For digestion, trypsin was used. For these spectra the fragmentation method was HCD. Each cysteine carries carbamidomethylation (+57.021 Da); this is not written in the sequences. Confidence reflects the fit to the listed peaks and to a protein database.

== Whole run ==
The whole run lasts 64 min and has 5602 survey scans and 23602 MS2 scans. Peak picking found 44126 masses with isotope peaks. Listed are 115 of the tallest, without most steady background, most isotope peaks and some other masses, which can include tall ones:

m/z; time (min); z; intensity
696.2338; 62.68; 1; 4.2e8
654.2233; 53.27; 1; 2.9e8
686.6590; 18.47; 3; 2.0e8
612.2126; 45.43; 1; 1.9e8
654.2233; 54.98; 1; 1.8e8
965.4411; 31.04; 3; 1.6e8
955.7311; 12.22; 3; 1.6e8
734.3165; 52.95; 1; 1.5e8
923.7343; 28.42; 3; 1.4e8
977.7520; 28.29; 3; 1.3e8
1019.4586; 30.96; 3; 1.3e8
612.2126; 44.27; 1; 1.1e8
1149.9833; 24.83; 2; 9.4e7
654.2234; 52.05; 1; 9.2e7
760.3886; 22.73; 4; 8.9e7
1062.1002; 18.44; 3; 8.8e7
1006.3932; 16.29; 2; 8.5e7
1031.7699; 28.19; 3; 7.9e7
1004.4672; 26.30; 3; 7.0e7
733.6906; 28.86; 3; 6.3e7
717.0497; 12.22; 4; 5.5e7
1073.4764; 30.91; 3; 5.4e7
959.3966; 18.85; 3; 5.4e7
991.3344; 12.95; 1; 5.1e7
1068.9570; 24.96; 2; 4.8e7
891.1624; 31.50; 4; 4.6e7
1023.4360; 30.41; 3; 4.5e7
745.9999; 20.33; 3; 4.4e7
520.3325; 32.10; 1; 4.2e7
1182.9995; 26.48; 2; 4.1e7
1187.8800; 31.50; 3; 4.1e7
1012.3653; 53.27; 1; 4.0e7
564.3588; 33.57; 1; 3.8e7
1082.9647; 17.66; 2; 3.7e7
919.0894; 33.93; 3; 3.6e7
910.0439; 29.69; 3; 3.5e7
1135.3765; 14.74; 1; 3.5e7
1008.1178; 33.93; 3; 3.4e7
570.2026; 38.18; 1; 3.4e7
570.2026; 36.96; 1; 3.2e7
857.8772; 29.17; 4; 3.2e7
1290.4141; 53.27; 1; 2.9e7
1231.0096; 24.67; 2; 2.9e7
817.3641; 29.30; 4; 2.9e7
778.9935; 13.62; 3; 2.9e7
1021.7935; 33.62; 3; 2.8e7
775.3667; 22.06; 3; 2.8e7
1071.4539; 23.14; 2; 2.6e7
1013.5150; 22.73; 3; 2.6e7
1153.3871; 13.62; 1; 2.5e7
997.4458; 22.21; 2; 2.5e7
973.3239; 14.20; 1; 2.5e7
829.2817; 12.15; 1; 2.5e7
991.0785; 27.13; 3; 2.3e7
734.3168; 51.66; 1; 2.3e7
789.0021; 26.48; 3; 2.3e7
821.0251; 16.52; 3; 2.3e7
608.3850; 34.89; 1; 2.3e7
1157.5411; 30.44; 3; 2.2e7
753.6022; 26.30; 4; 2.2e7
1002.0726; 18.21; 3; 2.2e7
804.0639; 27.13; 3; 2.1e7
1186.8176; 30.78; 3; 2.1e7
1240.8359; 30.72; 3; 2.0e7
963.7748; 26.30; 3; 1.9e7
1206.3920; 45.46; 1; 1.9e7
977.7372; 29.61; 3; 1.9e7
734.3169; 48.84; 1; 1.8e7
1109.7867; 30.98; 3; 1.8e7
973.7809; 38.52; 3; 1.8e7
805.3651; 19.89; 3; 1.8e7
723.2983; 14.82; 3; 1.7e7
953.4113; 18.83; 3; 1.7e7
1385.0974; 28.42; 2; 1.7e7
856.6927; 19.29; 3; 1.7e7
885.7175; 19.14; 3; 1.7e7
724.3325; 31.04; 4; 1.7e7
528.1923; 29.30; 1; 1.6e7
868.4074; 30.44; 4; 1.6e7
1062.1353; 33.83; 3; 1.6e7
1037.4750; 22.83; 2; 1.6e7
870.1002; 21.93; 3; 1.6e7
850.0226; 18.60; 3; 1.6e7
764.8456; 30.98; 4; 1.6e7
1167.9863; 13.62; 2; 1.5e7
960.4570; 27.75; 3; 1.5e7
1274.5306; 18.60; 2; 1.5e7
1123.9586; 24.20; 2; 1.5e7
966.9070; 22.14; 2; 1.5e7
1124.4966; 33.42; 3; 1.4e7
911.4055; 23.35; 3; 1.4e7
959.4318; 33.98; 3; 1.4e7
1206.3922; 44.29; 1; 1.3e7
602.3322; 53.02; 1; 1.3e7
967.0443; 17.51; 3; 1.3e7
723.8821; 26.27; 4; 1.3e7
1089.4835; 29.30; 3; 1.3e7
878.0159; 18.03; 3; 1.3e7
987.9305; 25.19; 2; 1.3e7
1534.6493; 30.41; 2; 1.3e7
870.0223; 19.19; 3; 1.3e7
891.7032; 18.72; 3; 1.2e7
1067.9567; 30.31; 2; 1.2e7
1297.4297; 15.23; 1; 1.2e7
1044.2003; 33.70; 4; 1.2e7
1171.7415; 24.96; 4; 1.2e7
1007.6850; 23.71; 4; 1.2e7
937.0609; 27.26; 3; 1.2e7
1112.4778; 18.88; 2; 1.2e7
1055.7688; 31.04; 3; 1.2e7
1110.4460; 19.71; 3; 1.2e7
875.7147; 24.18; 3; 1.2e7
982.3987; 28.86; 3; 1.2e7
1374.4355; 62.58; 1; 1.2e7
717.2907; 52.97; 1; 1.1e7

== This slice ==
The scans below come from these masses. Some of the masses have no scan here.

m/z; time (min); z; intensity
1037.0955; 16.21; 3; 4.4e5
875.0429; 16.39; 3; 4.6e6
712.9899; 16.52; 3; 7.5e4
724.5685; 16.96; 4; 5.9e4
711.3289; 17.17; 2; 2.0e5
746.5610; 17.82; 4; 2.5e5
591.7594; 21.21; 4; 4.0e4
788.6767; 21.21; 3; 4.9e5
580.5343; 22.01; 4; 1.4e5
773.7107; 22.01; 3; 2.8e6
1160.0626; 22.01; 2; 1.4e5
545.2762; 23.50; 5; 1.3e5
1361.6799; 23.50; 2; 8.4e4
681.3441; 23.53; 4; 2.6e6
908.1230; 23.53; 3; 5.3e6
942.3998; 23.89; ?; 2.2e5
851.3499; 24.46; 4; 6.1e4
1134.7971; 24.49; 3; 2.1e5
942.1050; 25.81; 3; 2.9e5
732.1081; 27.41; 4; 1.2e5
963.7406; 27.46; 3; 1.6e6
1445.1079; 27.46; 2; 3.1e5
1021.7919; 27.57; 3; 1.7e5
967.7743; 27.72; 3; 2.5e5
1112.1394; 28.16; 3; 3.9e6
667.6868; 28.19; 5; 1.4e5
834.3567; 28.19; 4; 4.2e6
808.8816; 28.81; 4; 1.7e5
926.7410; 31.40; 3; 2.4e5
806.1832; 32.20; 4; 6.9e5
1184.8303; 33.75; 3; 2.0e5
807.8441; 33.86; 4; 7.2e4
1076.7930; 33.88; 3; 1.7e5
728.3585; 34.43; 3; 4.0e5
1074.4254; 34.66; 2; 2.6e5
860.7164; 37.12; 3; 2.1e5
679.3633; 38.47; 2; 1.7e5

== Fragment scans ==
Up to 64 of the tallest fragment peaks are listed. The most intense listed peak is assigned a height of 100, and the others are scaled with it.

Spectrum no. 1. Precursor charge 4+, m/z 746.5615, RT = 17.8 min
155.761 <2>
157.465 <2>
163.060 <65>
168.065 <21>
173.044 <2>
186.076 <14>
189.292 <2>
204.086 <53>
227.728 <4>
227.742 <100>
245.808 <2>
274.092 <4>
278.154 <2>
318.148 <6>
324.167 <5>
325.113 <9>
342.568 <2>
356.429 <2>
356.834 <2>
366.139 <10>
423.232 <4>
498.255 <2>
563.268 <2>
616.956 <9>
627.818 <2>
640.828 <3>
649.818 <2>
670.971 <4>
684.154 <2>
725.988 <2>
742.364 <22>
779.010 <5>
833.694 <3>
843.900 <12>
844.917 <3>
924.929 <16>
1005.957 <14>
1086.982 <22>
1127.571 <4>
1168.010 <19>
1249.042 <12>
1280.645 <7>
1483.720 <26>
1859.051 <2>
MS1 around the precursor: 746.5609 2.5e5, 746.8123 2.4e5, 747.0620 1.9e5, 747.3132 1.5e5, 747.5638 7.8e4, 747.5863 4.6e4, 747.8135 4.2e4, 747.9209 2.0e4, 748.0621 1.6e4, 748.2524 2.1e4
Fragment assignments: 168.07: oxonium HexNAc-2H2O, 186.08: oxonium HexNAc-H2O, 204.09: oxonium HexNAc, 278.15: y2, 324.17: b3, 366.14: oxonium HexHexNAc, 423.23: b4, 498.26: y4-H2O, 616.96: Y3³⁺, 640.83: Y0²⁺, 670.97: Y4³⁺, 742.36: Y1²⁺, 843.90: Y2²⁺, 924.93: Y3²⁺, 1005.96: Y4²⁺, 1086.98: Y5²⁺, 1280.65: Y0, 1483.72: Y1
Putative peptide: VSHVLN[+1702.5813]DTHMK
Posterior probability: 90%

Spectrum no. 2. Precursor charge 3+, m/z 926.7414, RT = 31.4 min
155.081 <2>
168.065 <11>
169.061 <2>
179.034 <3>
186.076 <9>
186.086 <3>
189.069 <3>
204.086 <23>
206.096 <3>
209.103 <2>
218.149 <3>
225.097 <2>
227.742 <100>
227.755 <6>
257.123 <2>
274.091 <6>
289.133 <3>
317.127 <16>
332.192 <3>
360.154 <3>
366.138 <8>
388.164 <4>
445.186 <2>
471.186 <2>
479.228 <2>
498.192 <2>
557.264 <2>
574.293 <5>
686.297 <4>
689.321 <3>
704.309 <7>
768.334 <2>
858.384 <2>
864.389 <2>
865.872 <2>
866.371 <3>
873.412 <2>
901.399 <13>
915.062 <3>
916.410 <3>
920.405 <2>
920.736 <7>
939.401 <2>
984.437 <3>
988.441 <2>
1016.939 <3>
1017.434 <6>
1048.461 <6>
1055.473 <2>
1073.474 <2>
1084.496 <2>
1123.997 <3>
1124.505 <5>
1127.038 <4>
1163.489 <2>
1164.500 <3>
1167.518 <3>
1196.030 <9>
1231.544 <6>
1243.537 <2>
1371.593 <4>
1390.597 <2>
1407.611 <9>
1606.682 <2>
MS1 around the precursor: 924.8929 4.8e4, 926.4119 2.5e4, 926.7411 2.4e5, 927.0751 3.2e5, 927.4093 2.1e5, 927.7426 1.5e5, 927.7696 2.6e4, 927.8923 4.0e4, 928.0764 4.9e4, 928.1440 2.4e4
Fragment assignments: 189.07: b2, 218.15: y2, 257.12: int GQA, 289.13: a3, 317.13: b3, 332.19: y3, 360.15: int PFD, 388.16: b4, 445.19: b5, 557.26: y5-NH3, 574.29: y5, 686.30: b14²⁺, 689.32: y6, 704.31: y12²⁺, 768.33: y13²⁺, 865.87: b17²⁺, 866.37: b17²⁺ 13C, 901.40: y8, 920.74: p-H2O³⁺, 939.40: b18²⁺, 1016.94: y18²⁺, 1017.43: b11-H2O, 1048.46: y9, 1073.47: y19²⁺, 1124.00: y20²⁺, 1124.51: y20²⁺ 13C, 1163.49: y10, 1164.50: y10 13C, 1167.52: y21²⁺, 1196.03: y22²⁺, 1231.54: y23²⁺, 1243.54: b13, 1371.59: b14, 1390.60: y12-NH3, 1407.61: y12
Putative peptide: MGQAGSTISN[+0.9840]SHAQPFDFPDDNQNAK
Posterior probability: 90%

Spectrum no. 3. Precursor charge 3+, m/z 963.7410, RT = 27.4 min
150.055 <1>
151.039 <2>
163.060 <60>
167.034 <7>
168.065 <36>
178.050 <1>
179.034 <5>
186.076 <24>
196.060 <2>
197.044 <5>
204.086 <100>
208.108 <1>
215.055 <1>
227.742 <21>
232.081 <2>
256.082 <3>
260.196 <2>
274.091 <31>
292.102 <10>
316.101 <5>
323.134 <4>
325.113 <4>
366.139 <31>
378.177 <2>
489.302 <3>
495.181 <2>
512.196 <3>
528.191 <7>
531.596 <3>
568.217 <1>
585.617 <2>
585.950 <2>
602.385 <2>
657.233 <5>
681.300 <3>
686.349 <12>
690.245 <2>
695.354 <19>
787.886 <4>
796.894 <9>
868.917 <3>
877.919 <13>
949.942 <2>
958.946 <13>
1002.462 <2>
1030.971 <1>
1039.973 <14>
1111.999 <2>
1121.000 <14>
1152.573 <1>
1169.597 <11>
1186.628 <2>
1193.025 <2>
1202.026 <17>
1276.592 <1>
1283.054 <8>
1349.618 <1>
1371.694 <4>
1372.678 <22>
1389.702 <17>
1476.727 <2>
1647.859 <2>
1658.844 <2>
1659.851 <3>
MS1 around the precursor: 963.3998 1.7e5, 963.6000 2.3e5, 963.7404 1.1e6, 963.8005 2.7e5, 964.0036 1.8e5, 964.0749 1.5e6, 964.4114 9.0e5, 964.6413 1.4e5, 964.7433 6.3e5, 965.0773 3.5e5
Fragment assignments: 168.07: oxonium HexNAc-2H2O, 186.08: oxonium HexNAc-H2O, 204.09: oxonium HexNAc, 208.11: b2-H2O, 260.20: y2, 323.13: b3-NH3, 366.14: oxonium HexHexNAc, 489.30: y4, 528.19: oxonium Hex2HexNAc, 531.60: Y2³⁺, 568.22: b5-NH3, 585.62: Y3³⁺, 585.95: Y3³⁺ 13C, 602.39: y5, 681.30: b6-NH3, 695.35: Y1²⁺, 796.89: Y2²⁺, 877.92: Y3²⁺, 958.95: Y4²⁺, 1039.97: Y5²⁺, 1186.63: Y0, 1389.70: Y1
Putative peptide: QPNMNLTQLK carrying about 1703 Da of N-glycan of unsettled composition
Posterior probability: 90%

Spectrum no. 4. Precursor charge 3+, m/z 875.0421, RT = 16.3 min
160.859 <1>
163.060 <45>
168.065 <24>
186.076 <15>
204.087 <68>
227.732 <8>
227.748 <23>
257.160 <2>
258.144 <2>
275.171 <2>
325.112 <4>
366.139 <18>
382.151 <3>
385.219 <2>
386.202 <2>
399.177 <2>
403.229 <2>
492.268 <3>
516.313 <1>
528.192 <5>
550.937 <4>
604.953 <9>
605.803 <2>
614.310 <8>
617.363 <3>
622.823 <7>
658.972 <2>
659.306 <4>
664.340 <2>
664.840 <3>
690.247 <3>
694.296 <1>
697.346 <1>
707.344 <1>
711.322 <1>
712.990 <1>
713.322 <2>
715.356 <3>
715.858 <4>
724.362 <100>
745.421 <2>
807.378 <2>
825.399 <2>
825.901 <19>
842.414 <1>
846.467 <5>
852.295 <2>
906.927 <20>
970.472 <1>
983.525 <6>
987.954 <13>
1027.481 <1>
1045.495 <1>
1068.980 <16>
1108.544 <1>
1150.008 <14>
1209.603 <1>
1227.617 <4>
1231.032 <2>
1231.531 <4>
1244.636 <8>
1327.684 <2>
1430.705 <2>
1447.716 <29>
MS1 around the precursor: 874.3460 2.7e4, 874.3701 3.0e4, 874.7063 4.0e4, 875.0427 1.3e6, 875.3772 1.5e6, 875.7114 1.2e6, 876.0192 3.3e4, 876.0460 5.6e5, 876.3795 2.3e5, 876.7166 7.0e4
Fragment assignments: 168.07: oxonium HexNAc-2H2O, 186.08: oxonium HexNAc-H2O, 204.09: oxonium HexNAc, 257.16: y2-H2O, 258.14: y2-NH3, 275.17: y2, 366.14: oxonium HexHexNAc, 382.15: b3-NH3, 385.22: y3-H2O, 386.20: y3-NH3, 399.18: b3, 403.23: y3, 492.27: y8²⁺, 516.31: y4, 528.19: oxonium Hex2HexNAc, 550.94: Y2³⁺, 604.95: Y3³⁺, 617.36: y5, 622.82: Y0²⁺, 658.97: Y4³⁺, 659.31: Y4³⁺ 13C, 711.32: b6-H2O, 712.99: Y5³⁺, 713.32: Y5³⁺ 13C, 724.36: Y1²⁺, 745.42: y6, 825.90: Y2²⁺, 842.41: b7, 846.47: y7, 906.93: Y3²⁺, 970.47: b8, 983.53: y8, 987.95: Y4²⁺, 1068.98: Y5²⁺, 1244.64: Y0, 1447.72: Y1
Putative peptide: FN[+1378.4757]HTQTIQQK
Posterior probability: 90%

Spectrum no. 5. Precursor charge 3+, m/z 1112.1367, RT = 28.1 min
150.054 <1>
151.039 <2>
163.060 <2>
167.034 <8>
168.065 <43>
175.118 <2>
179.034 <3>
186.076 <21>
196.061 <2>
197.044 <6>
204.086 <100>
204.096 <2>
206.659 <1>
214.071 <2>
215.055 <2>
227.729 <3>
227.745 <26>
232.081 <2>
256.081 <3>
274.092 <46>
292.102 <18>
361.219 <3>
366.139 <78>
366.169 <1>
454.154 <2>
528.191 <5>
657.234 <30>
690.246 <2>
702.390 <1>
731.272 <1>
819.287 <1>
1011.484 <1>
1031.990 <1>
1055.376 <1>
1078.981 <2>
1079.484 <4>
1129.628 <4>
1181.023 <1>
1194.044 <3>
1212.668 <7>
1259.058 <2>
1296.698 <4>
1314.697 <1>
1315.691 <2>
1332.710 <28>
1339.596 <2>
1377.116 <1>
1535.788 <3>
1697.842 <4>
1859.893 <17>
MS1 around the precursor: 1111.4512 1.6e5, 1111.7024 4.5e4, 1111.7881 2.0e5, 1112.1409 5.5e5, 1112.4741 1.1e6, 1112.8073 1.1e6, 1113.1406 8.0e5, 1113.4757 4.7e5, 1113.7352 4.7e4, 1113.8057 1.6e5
Fragment assignments: 168.07: oxonium HexNAc-2H2O, 175.12: y1, 186.08: oxonium HexNAc-H2O, 204.09: oxonium HexNAc, 274.09: oxonium NeuAc-H2O, 292.10: oxonium NeuAc, 361.22: y3, 366.14: oxonium HexHexNAc, 528.19: oxonium Hex2HexNAc, 657.23: oxonium HexHexNAcNeuAc, 702.39: y6, 1011.48: Y5²⁺, 1129.63: Y0, 1332.71: Y1, 1535.79: Y2, 1697.84: Y3, 1859.89: Y4
Putative peptide: N[+2204.7724]LTVQVNSVR
Posterior probability: 90%

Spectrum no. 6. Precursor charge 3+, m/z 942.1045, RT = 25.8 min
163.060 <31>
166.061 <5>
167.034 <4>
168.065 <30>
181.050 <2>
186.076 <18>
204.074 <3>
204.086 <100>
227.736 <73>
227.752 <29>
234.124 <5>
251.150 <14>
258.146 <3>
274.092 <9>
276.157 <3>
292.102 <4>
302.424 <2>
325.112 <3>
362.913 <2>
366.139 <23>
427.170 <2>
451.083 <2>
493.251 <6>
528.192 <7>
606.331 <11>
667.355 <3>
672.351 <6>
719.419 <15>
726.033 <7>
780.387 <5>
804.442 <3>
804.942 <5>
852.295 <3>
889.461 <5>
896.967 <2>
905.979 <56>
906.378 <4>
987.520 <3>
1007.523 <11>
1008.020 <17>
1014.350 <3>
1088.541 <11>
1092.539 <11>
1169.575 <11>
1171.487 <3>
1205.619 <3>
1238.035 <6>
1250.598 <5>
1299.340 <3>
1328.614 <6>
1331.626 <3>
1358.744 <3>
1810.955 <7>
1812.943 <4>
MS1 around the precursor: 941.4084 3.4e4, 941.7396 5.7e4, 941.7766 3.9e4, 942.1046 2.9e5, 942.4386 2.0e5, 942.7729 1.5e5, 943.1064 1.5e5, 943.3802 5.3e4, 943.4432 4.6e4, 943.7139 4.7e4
Fragment assignments: 168.07: oxonium HexNAc-2H2O, 186.08: oxonium HexNAc-H2O, 204.09: oxonium HexNAc, 251.15: b2, 258.15: y2-H2O, 276.16: y2, 366.14: oxonium HexHexNAc, 493.25: b4, 528.19: oxonium Hex2HexNAc, 606.33: b5, 719.42: b6, 726.03: Y3³⁺, 804.44: Y0²⁺, 804.94: Y0²⁺ 13C, 889.46: y8, 905.98: Y1²⁺, 1007.52: Y2²⁺, 1008.02: Y2²⁺ 13C, 1088.54: Y3²⁺, 1169.58: Y4²⁺, 1250.60: Y5²⁺, 1810.96: Y1
Putative peptide: LHNQLLPNTTTVEK with an N-glycan of about 1216 Da, composition not settled
Posterior probability: 90%

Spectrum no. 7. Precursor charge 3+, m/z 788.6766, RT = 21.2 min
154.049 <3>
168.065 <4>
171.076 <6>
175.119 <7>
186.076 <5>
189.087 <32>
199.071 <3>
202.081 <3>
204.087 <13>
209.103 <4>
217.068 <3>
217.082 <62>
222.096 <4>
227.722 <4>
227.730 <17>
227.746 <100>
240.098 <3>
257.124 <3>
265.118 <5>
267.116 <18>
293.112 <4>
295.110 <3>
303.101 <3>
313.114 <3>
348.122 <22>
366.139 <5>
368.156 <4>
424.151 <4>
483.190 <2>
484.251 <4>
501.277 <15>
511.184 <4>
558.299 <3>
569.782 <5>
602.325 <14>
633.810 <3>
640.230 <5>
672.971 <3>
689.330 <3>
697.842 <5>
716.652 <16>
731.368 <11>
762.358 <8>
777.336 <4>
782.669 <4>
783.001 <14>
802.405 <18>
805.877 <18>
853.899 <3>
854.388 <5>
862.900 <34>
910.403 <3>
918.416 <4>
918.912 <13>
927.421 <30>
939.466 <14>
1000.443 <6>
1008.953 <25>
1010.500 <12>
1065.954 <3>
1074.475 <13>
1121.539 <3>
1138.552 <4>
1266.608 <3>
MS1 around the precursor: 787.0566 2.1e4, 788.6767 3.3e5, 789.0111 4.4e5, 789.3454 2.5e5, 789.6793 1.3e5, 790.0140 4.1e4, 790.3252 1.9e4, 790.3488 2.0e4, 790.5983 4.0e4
Fragment assignments: 175.12: y1, 189.09: a2, 199.07: b2-H2O, 202.08: int NS, 209.10: int AH, 217.08: b2, 257.12: int QQ, 265.12: int YE-CO, 267.12: int MY-CO, 293.11: int YE, 295.11: int MY, 348.12: b3, 424.15: int EMY, 483.19: a4, 484.25: y4-NH3, 501.28: y4, 511.18: b4, 569.78: y10²⁺, 602.33: y5, 633.81: y11²⁺, 640.23: b5, 672.97: y17³⁺, 689.33: y12-NH3²⁺, 697.84: y12²⁺, 716.65: y18³⁺, 731.37: y6, 762.36: y13²⁺, 782.67: p-H2O³⁺, 783.00: p-NH3³⁺, 802.41: y7, 805.88: y14²⁺, 853.90: y15-H2O²⁺, 854.39: y15-NH3²⁺, 862.90: y15²⁺, 918.42: y16-H2O²⁺, 918.91: y16-NH3²⁺, 927.42: y16²⁺, 939.47: y8, 1000.44: y17-NH3²⁺, 1008.95: y17²⁺, 1010.50: y9, 1065.95: y18-NH3²⁺, 1074.48: y18²⁺, 1121.54: y10-NH3, 1138.55: y10, 1266.61: y11
Putative peptide: SEMYENSEQQQAHAETPTQR
Posterior probability: 99%

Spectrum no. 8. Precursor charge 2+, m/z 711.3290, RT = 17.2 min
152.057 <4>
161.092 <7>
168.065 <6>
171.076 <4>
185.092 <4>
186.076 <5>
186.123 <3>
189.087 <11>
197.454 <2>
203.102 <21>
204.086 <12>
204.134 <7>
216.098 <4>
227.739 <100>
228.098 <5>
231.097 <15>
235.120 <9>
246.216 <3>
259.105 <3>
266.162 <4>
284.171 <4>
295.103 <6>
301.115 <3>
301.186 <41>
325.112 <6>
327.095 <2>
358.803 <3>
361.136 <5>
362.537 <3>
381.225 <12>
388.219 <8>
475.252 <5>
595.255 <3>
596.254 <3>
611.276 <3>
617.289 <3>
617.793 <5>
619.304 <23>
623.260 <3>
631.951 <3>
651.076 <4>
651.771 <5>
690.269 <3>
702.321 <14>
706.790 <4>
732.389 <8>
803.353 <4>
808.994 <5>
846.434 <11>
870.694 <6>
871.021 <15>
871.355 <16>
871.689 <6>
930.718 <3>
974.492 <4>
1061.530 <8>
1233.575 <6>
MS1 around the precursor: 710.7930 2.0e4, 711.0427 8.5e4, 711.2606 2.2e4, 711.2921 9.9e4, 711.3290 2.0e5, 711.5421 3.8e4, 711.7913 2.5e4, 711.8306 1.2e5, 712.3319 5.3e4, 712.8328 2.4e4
Fragment assignments: 161.09: a2, 171.08: b2-H2O, 186.12: y2-H2O, 189.09: b2, 204.13: y2, 228.10: b3-H2O, 301.19: y3, 361.14: b4, 388.22: y4, 475.25: y5, 617.29: y13²⁺, 619.30: y7, 690.27: b7, 702.32: p-H2O²⁺, 732.39: y8, 803.35: b8, 846.43: y9, 974.49: y10, 1061.53: y11, 1233.58: y13
Putative peptide: STGDSQNLGSSSPGK
Posterior probability: 99%

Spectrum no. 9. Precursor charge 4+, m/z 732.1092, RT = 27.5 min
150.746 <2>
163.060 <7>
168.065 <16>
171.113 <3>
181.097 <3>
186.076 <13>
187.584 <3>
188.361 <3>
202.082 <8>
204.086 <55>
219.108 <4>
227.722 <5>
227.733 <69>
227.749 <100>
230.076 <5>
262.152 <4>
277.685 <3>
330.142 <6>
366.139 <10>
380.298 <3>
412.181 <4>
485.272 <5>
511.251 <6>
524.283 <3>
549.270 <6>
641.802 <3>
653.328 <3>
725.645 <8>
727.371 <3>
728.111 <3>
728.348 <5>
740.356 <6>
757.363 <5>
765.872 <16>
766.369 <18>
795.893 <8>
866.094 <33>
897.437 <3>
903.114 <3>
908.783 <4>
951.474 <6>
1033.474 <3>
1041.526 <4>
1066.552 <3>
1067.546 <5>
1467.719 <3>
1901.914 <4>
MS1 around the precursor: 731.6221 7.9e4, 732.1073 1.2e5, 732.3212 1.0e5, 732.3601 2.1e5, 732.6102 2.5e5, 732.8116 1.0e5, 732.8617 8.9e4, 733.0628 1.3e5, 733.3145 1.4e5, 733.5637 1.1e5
Fragment assignments: 202.08: b2, 330.14: b3, 485.27: y5-CH4SO, 549.27: y5, 641.80: b13²⁺, 757.36: y7, 765.87: y15²⁺, 766.37: y15²⁺ 13C, 866.09: y26³⁺, 908.78: y27³⁺, 1041.53: y10
Putative peptide: SNQPSSAVHSSTVIPTGAYGQVAHPM[+15.9949]ASK
Posterior probability: 90%

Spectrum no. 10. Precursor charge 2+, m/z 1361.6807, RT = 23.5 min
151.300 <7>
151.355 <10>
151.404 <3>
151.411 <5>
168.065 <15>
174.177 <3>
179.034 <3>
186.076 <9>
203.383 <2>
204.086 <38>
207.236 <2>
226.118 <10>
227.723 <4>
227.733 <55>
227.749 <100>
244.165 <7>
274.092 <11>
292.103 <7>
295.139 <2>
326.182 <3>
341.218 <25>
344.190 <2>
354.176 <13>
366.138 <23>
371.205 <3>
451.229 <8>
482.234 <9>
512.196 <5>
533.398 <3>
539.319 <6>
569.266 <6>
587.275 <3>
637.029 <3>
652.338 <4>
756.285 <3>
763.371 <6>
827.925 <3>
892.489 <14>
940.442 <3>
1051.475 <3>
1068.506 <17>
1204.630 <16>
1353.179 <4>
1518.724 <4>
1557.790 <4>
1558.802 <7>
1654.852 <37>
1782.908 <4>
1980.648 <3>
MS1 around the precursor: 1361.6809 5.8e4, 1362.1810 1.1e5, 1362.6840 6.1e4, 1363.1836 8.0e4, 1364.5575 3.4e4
Fragment assignments: 244.17: y2, 341.22: y3, 354.18: b5-H2O, 451.23: int QQPP, 482.23: b6-H2O, 539.32: y5, 569.27: b7-H2O, 587.28: b7, 827.93: y15²⁺, 892.49: y8, 940.44: b10, 1051.48: b11-NH3, 1068.51: b11, 1204.63: y11, 1518.72: b15, 1557.79: y14, 1558.80: y14 13C, 1654.85: y15, 1782.91: y16
Putative peptide: GSGVAQSPQQQPPQQPSQPQQPTPPK
Posterior probability: 90%

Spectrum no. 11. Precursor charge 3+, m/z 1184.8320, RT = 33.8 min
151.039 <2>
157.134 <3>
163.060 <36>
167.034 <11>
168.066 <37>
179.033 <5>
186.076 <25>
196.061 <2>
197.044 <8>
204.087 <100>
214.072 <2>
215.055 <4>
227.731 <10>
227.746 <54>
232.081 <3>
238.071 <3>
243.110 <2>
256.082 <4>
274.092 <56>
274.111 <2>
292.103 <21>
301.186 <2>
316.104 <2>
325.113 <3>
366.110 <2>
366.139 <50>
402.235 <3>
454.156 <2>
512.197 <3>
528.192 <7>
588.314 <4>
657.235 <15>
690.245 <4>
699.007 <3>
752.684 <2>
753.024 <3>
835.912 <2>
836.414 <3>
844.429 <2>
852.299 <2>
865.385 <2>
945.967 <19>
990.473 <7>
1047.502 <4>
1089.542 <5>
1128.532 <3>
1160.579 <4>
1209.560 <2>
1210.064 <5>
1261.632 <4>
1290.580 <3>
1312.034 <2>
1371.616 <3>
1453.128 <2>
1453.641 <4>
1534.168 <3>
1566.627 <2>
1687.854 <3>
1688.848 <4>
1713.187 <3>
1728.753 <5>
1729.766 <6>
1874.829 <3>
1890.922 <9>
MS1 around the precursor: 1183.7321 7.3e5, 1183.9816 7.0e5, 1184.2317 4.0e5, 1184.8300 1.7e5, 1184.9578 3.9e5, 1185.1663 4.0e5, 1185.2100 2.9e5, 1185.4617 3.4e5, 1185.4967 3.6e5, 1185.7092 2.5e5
Fragment assignments: 157.13: a2, 168.07: oxonium HexNAc-2H2O, 186.08: oxonium HexNAc-H2O, 204.09: oxonium HexNAc, 243.11: int NQ, 301.19: y3, 366.14: oxonium HexHexNAc, 402.24: y4, 528.19: oxonium Hex2HexNAc, 588.31: y5, 844.43: Y0²⁺, 945.97: Y1²⁺, 990.47: y8, 1047.50: Y2²⁺, 1089.54: y9, 1128.53: Y3²⁺, 1160.58: y10, 1209.56: Y4²⁺, 1210.06: Y4²⁺ 13C, 1261.63: y11, 1290.58: Y5²⁺, 1687.85: Y0, 1688.85: Y0 13C, 1890.92: Y1
Putative peptide: AINQTAVECIWTGPK plus an N-glycan near 1865 Da; its composition is open
Posterior probability: 90%

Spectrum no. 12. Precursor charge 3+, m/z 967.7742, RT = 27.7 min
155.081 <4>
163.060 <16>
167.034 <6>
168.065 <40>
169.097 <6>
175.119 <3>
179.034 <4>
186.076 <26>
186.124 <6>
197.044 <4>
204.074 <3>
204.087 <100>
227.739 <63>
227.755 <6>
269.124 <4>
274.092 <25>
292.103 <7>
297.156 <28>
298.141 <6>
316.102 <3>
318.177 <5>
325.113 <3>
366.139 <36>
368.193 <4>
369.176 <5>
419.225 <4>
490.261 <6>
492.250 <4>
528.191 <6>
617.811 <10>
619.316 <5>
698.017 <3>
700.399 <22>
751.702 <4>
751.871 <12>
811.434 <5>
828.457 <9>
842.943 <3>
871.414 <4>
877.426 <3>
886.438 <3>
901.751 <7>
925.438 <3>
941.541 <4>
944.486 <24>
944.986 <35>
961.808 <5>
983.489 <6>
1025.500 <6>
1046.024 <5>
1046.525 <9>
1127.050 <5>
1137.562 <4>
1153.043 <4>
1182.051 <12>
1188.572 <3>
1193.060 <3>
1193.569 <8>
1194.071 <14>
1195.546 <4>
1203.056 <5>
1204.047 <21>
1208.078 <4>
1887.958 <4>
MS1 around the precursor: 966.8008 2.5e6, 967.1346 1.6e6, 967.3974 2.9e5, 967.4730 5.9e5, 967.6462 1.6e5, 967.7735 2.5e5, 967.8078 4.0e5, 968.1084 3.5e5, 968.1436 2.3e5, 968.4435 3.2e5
Fragment assignments: 168.07: oxonium HexNAc-2H2O, 186.08: oxonium HexNAc-H2O, 186.12: y2-H2O, 204.09: oxonium HexNAc, 318.18: y3, 366.14: oxonium HexHexNAc, 419.23: y4, 490.26: y5, 528.19: oxonium Hex2HexNAc, 700.40: y7, 751.70: Y3³⁺, 811.43: y8-NH3, 828.46: y8, 842.94: Y0²⁺, 941.54: y9, 944.49: Y1²⁺, 944.99: Y1²⁺ 13C, 1046.02: Y2²⁺, 1046.53: Y2²⁺ 13C, 1127.05: Y3²⁺, 1208.08: Y4²⁺, 1887.96: Y1
Putative peptide: TNQSAELIQPIATNGK, glycosylated (about 1216 Da of glycan, composition uncertain)
Posterior probability: 90%

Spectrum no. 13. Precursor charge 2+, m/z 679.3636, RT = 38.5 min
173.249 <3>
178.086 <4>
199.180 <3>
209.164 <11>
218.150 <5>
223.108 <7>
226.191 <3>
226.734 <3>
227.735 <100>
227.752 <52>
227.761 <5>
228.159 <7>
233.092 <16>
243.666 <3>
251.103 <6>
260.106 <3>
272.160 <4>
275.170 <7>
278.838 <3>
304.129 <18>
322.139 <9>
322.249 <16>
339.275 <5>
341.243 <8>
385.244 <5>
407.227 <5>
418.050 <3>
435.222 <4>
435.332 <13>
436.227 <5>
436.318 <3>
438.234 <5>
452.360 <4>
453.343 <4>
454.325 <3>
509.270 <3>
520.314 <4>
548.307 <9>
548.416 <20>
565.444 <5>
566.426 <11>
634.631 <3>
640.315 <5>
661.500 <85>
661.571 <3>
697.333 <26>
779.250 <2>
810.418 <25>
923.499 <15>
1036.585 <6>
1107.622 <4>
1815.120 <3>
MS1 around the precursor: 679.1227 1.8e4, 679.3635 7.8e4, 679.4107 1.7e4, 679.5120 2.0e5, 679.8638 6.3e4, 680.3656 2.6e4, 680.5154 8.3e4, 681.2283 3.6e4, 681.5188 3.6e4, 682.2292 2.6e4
Fragment assignments: 218.15: y2, 223.11: a2, 233.09: b2-H2O, 251.10: b2, 260.11: int GMA, 272.16: int SAL, 275.17: y3, 304.13: b3-H2O, 322.14: b3, 385.24: int SALI, 407.23: a4, 435.22: b4, 438.23: y4, 509.27: y5, 520.31: a5, 548.31: b5, 640.32: y6, 697.33: y7, 810.42: y8, 923.50: y9, 1036.59: y10, 1107.62: y11
Putative peptide: YSALILGMAYGAK
Posterior probability: 99%

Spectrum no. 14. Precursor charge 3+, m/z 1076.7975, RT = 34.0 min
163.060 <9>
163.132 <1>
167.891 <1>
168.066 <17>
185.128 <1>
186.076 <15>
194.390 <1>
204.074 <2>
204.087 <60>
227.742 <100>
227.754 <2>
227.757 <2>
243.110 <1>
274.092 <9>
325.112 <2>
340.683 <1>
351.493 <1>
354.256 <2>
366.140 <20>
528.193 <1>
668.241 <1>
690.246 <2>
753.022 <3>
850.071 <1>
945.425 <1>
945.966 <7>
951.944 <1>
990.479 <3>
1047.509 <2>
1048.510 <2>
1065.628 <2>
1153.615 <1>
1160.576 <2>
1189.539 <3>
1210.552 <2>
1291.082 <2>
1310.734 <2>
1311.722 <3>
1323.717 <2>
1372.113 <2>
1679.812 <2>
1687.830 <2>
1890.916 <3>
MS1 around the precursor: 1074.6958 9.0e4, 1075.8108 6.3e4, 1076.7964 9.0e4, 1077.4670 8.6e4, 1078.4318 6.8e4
Fragment assignments: 168.07: oxonium HexNAc-2H2O, 185.13: b2, 186.08: oxonium HexNAc-H2O, 204.09: oxonium HexNAc, 243.11: int NQ, 366.14: oxonium HexHexNAc, 528.19: oxonium Hex2HexNAc, 945.97: Y1²⁺, 990.48: y8, 1047.51: Y2²⁺, 1160.58: y10, 1687.83: Y0, 1890.92: Y1
Putative peptide: AIN[+1540.5285]QTAVECIWTGPK
Posterior probability: 90%

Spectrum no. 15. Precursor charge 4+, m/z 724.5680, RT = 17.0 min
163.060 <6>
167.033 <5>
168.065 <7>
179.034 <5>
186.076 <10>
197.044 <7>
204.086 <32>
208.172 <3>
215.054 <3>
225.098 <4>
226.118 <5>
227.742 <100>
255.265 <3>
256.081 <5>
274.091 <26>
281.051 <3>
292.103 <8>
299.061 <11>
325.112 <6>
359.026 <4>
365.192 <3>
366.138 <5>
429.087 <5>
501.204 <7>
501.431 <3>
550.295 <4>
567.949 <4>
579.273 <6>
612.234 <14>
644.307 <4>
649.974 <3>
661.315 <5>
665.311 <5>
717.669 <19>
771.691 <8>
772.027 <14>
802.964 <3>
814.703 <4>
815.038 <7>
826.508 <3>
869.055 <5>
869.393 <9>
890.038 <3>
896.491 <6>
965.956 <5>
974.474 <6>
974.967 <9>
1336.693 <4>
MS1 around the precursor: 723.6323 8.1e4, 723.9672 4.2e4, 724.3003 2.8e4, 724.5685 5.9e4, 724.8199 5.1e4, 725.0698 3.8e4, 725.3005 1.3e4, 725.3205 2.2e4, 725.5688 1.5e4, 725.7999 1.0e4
Fragment assignments: nothing assigned
Putative peptide: none found

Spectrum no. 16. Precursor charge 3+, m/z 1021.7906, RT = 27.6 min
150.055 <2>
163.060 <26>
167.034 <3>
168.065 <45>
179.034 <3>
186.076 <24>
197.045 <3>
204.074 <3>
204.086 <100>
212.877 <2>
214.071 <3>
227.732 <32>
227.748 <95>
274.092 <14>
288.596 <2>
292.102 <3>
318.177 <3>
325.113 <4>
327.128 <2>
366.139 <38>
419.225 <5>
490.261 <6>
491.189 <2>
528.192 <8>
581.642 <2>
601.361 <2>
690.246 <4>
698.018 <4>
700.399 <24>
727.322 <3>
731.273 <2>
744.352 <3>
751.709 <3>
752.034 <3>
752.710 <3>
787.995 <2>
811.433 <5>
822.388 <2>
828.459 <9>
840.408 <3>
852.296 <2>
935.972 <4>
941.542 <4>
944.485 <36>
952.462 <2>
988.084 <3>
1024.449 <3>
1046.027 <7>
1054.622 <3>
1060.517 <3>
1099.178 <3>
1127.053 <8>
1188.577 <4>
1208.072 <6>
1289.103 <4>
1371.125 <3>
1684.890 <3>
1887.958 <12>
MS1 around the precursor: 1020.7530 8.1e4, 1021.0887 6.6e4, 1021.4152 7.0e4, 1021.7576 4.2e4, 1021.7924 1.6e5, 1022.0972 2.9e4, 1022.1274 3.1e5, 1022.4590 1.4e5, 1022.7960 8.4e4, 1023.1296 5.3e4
Fragment assignments: 168.07: oxonium HexNAc-2H2O, 186.08: oxonium HexNAc-H2O, 204.09: oxonium HexNAc, 318.18: y3, 327.13: b3-NH3, 366.14: oxonium HexHexNAc, 419.23: y4, 490.26: y5, 528.19: oxonium Hex2HexNAc, 700.40: y7, 727.32: b7-NH3, 744.35: b7, 751.71: Y3³⁺, 811.43: y8-NH3, 828.46: y8, 840.41: b8-NH3, 941.54: y9, 944.49: Y1²⁺, 1046.03: Y2²⁺, 1054.62: y10, 1127.05: Y3²⁺, 1208.07: Y4²⁺, 1289.10: Y5²⁺, 1684.89: Y0, 1887.96: Y1
Putative peptide: TNQSAELIQPIATNGK, glycosylated (about 1378 Da of glycan, composition uncertain)
Posterior probability: 90%

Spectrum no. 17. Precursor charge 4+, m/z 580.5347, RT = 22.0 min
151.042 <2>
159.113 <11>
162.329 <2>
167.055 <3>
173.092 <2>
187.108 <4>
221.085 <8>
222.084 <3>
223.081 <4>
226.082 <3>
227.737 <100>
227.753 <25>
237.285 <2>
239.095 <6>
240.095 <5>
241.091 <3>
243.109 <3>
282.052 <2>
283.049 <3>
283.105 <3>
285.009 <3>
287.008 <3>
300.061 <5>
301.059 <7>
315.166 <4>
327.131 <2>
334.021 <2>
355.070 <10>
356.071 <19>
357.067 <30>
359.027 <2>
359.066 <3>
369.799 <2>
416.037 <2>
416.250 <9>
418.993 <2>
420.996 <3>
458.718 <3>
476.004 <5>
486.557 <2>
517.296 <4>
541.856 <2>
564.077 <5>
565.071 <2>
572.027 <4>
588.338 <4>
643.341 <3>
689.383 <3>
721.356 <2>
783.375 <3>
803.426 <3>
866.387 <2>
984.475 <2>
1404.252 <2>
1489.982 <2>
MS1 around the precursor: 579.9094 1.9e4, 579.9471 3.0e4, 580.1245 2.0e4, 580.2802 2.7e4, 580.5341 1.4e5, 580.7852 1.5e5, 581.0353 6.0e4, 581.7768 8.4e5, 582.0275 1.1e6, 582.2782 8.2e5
Fragment assignments: 159.11: a2, 187.11: b2, 315.17: b3, 416.25: y4, 517.30: y5, 588.34: y6, 643.34: b6, 689.38: y7, 803.43: y8
Putative peptide: SVQTNLGQNQGSSSQNTATPTAK
Posterior probability: 90%

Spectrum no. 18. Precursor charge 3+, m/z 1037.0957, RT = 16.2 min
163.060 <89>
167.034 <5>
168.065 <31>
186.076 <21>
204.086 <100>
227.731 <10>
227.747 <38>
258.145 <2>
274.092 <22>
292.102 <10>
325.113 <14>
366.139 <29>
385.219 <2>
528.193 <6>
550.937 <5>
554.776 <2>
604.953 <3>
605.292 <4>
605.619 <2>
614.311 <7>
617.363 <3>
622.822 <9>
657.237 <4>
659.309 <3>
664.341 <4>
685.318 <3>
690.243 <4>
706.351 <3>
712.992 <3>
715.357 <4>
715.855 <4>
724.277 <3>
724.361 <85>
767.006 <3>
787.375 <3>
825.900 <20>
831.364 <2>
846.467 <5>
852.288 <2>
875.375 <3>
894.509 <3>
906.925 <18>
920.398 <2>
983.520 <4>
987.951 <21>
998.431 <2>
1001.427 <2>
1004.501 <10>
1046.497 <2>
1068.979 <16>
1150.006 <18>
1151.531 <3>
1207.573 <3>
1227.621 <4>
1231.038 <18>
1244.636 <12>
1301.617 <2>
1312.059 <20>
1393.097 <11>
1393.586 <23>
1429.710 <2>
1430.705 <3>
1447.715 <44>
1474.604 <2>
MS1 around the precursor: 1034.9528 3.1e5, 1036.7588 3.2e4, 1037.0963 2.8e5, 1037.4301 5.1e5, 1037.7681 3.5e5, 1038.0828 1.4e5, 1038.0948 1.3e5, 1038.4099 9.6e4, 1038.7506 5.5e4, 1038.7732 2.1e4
Fragment assignments: 168.07: oxonium HexNAc-2H2O, 186.08: oxonium HexNAc-H2O, 204.09: oxonium HexNAc, 258.15: y2-NH3, 366.14: oxonium HexHexNAc, 385.22: y3-H2O, 528.19: oxonium Hex2HexNAc, 550.94: Y2³⁺, 604.95: Y3³⁺, 605.29: Y3³⁺ 13C, 617.36: y5, 622.82: Y0²⁺, 712.99: Y5³⁺, 724.36: Y1²⁺, 825.90: Y2²⁺, 846.47: y7, 906.93: Y3²⁺, 983.52: y8, 987.95: Y4²⁺, 1068.98: Y5²⁺, 1244.64: Y0, 1447.72: Y1
Putative peptide: FNHTQTIQQK, glycosylated (about 1865 Da of glycan, composition uncertain)
Posterior probability: 90%

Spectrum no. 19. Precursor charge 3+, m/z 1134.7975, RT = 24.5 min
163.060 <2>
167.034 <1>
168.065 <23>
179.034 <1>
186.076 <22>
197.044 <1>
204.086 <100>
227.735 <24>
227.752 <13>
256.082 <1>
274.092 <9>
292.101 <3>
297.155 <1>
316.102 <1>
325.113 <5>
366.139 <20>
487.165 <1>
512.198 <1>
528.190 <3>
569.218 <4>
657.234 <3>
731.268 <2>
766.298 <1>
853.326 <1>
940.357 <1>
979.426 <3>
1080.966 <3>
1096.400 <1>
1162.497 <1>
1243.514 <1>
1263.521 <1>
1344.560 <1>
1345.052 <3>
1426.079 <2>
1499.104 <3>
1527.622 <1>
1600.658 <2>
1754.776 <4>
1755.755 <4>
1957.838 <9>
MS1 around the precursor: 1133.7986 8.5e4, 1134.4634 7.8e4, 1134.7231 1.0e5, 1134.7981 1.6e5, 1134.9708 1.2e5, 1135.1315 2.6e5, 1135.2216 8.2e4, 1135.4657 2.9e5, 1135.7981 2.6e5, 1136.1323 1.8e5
Fragment assignments: 168.07: oxonium HexNAc-2H2O, 186.08: oxonium HexNAc-H2O, 204.09: oxonium HexNAc, 297.16: b4-H2O, 366.14: oxonium HexHexNAc, 512.20: oxonium HexHexNAcFuc, 528.19: oxonium Hex2HexNAc, 766.30: y6, 853.33: y7, 940.36: y8, 979.43: Y1²⁺, 1080.97: Y2²⁺, 1527.62: y13, 1754.78: Y0, 1957.84: Y1
Putative peptide: GAVSILCNSSGNCQCK with an N-glycan of about 1648 Da, composition not settled
Posterior probability: 90%

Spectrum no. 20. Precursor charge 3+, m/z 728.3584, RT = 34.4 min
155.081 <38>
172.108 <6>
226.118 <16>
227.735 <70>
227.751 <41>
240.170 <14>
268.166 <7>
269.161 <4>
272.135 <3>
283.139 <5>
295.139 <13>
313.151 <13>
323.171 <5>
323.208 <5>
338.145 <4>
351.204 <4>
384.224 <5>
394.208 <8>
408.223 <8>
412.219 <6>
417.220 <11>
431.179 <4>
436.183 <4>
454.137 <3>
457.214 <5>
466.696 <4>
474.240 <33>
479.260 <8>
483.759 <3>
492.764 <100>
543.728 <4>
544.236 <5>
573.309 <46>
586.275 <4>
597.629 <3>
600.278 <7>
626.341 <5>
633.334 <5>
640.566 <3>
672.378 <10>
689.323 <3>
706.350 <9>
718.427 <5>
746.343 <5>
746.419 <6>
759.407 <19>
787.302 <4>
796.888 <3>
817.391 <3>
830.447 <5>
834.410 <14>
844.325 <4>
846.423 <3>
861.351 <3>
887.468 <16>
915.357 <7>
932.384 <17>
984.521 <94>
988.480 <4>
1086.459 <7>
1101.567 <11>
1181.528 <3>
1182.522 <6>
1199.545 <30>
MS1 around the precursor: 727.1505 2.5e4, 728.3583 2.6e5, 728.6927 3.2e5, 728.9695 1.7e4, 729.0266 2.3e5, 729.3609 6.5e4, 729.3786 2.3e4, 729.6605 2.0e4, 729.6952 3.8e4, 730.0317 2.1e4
Fragment assignments: 155.08: int PG, 226.12: int GAP, 268.17: int PGI, 272.14: y3-NH3, 283.14: int GAPG, 313.15: int PGAS, 351.20: int PPGV, 408.22: int PPGVG, 412.22: int PGASV, 417.22: y5, 454.14: b4, 457.21: y6-NH3, 474.24: y6, 479.26: int PPGVGA, 483.76: y12-H2O²⁺, 492.76: y12²⁺, 573.31: y7, 626.34: y15²⁺, 672.38: y8, 706.35: b8-H3PO4, 759.41: y9, 787.30: b8-NH3, 830.45: y10, 834.41: b10-H3PO4, 844.33: b9-NH3, 861.35: b9, 887.47: y11, 915.36: b10-NH3, 932.38: b10, 984.52: y12, 988.48: b12-H3PO4, 1086.46: b12, 1101.57: b13-H3PO4, 1181.53: b13-H2O, 1182.52: b13-NH3, 1199.55: b13
Putative peptide: QSGT[+79.9663]PPGVGAPGIPGASVVGGAGGR
Posterior probability: 65%
Lower-ranked matches: QS[+79.9663]GTPPGVGAPGIPGASVVGGAGGR (30%)

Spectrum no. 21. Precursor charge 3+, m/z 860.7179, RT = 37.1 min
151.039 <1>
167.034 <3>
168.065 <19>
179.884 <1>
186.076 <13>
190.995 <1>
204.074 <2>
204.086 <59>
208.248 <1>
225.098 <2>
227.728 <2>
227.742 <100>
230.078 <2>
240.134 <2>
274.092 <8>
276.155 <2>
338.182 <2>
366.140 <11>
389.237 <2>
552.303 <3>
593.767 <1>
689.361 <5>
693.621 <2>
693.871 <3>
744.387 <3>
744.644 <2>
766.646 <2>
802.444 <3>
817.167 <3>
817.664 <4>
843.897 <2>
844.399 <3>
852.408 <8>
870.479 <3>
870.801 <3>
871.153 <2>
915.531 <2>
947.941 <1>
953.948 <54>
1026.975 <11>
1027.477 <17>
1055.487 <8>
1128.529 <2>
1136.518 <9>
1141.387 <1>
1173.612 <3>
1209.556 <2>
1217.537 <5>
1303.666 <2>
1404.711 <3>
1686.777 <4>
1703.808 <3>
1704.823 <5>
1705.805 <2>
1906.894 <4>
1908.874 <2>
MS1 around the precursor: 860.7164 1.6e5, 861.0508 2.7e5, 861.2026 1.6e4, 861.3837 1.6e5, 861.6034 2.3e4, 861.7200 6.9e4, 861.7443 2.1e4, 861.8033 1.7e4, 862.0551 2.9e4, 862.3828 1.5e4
Fragment assignments: 168.07: oxonium HexNAc-2H2O, 186.08: oxonium HexNAc-H2O, 204.09: oxonium HexNAc, 230.08: b2, 276.16: y2, 366.14: oxonium HexHexNAc, 389.24: y3, 552.30: y4, 689.36: y5, 802.44: y6, 852.41: Y0²⁺, 915.53: y7, 953.95: Y1²⁺, 1026.98: Y1+Fuc²⁺, 1027.48: Y1+Fuc²⁺ 13C, 1055.49: Y2²⁺, 1136.52: Y3²⁺, 1173.61: y9, 1217.54: Y4²⁺, 1703.81: Y0, 1704.82: Y0 13C, 1906.89: Y1
Putative peptide: DN[+876.3223]ATEEEILHYLEK
Posterior probability: 90%

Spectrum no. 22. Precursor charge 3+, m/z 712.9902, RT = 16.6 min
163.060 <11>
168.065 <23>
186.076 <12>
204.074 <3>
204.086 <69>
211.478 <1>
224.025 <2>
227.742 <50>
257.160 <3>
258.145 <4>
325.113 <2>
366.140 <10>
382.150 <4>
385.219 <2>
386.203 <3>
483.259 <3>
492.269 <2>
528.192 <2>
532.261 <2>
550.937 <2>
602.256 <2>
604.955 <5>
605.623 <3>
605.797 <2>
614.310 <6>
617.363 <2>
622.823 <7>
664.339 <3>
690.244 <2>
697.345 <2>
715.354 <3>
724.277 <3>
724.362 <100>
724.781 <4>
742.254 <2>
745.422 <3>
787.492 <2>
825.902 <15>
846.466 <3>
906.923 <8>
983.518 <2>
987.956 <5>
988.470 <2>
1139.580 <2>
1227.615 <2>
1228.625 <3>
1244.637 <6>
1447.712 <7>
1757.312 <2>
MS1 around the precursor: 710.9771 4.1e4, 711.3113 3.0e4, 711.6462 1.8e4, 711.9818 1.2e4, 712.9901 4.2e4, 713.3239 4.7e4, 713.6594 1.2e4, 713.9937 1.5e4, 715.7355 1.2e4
Fragment assignments: 168.07: oxonium HexNAc-2H2O, 186.08: oxonium HexNAc-H2O, 204.09: oxonium HexNAc, 257.16: y2-H2O, 258.15: y2-NH3, 366.14: oxonium HexHexNAc, 382.15: b3-NH3, 385.22: y3-H2O, 386.20: y3-NH3, 483.26: y8-H2O²⁺, 492.27: y8²⁺, 528.19: oxonium Hex2HexNAc, 550.94: Y2³⁺, 604.96: Y3³⁺, 617.36: y5, 622.82: Y0²⁺, 724.36: Y1²⁺, 745.42: y6, 825.90: Y2²⁺, 846.47: y7, 906.92: Y3²⁺, 987.96: Y4²⁺, 1244.64: Y0, 1447.71: Y1
Putative peptide: FN[+892.3172]HTQTIQQK
Posterior probability: 90%

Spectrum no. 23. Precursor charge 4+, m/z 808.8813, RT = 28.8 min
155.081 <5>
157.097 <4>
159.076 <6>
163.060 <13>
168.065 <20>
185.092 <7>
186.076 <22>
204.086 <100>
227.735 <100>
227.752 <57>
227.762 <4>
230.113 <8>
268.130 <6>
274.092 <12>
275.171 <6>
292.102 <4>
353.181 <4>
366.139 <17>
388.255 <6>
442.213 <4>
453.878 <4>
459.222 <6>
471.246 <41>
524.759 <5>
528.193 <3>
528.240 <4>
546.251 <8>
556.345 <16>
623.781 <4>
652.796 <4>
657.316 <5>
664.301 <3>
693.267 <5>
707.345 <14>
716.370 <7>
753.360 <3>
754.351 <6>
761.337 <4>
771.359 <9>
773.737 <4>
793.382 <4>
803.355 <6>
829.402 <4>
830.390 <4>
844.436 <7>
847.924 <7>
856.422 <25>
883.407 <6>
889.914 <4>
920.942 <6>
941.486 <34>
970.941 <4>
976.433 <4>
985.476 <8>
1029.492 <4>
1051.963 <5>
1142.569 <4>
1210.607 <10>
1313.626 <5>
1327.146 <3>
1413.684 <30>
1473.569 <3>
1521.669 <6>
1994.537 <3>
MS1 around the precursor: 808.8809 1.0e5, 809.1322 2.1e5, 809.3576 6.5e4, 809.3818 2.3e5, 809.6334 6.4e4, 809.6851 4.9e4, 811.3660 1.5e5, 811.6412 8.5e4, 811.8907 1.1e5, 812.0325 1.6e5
Fragment assignments: 471.25: y9²⁺, 716.37: y7, 844.44: y8, 856.42: y16²⁺, 941.49: y9
Putative peptide: [+42.0106]-MPSPQTDTPGPELQSPKEAEEPQTPAQGSR
Posterior probability: 60%

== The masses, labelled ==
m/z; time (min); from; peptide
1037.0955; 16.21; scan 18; FNHTQTIQQK with an N-glycan of about 1865 Da, composition not settled
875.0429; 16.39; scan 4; FN[+1378.4757]HTQTIQQK
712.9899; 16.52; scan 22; FN[+892.3172]HTQTIQQK
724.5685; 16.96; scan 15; not assigned
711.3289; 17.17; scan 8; STGDSQNLGSSSPGK
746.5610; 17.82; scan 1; VSHVLN[+1702.5813]DTHMK
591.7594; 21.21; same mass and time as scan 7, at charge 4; SEMYENSEQQQAHAETPTQR
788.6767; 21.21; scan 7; SEMYENSEQQQAHAETPTQR
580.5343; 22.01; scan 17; SVQTNLGQNQGSSSQNTATPTAK
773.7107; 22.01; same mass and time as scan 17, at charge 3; SVQTNLGQNQGSSSQNTATPTAK
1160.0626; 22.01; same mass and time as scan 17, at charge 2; SVQTNLGQNQGSSSQNTATPTAK
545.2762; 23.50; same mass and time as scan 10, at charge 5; GSGVAQSPQQQPPQQPSQPQQPTPPK
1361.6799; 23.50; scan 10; GSGVAQSPQQQPPQQPSQPQQPTPPK
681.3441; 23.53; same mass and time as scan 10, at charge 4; GSGVAQSPQQQPPQQPSQPQQPTPPK
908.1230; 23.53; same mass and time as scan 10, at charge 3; GSGVAQSPQQQPPQQPSQPQQPTPPK
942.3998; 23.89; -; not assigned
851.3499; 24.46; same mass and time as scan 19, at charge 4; GAVSILCNSSGNCQCK carrying about 1648 Da of N-glycan of unsettled composition
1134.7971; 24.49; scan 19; GAVSILCNSSGNCQCK plus an N-glycan near 1648 Da; its composition is open
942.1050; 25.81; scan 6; LHNQLLPNTTTVEK, glycosylated (about 1216 Da of glycan, composition uncertain)
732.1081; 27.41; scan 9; SNQPSSAVHSSTVIPTGAYGQVAHPM[+15.9949]ASK
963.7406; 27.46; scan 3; QPNMNLTQLK plus an N-glycan near 1703 Da; its composition is open
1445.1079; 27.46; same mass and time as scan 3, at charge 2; QPNMNLTQLK, glycosylated (about 1703 Da of glycan, composition uncertain)
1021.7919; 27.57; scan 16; TNQSAELIQPIATNGK carrying about 1378 Da of N-glycan of unsettled composition
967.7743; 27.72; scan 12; TNQSAELIQPIATNGK with an N-glycan of about 1216 Da, composition not settled
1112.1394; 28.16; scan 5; N[+2204.7724]LTVQVNSVR
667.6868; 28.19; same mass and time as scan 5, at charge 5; N[+2204.7724]LTVQVNSVR
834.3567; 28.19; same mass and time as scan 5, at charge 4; N[+2204.7724]LTVQVNSVR
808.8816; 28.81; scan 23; [+42.0106]-MPSPQTDTPGPELQSPKEAEEPQTPAQGSR (uncertain)
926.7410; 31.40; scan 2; MGQAGSTISN[+0.9840]SHAQPFDFPDDNQNAK
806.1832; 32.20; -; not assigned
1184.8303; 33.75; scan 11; AINQTAVECIWTGPK plus an N-glycan near 1865 Da; its composition is open
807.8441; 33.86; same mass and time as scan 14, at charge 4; AIN[+1540.5285]QTAVECIWTGPK
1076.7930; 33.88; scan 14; AIN[+1540.5285]QTAVECIWTGPK
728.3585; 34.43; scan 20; QSGT[+79.9663]PPGVGAPGIPGASVVGGAGGR (site uncertain)
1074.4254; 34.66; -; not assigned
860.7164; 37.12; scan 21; DN[+876.3223]ATEEEILHYLEK
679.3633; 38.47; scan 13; YSALILGMAYGAK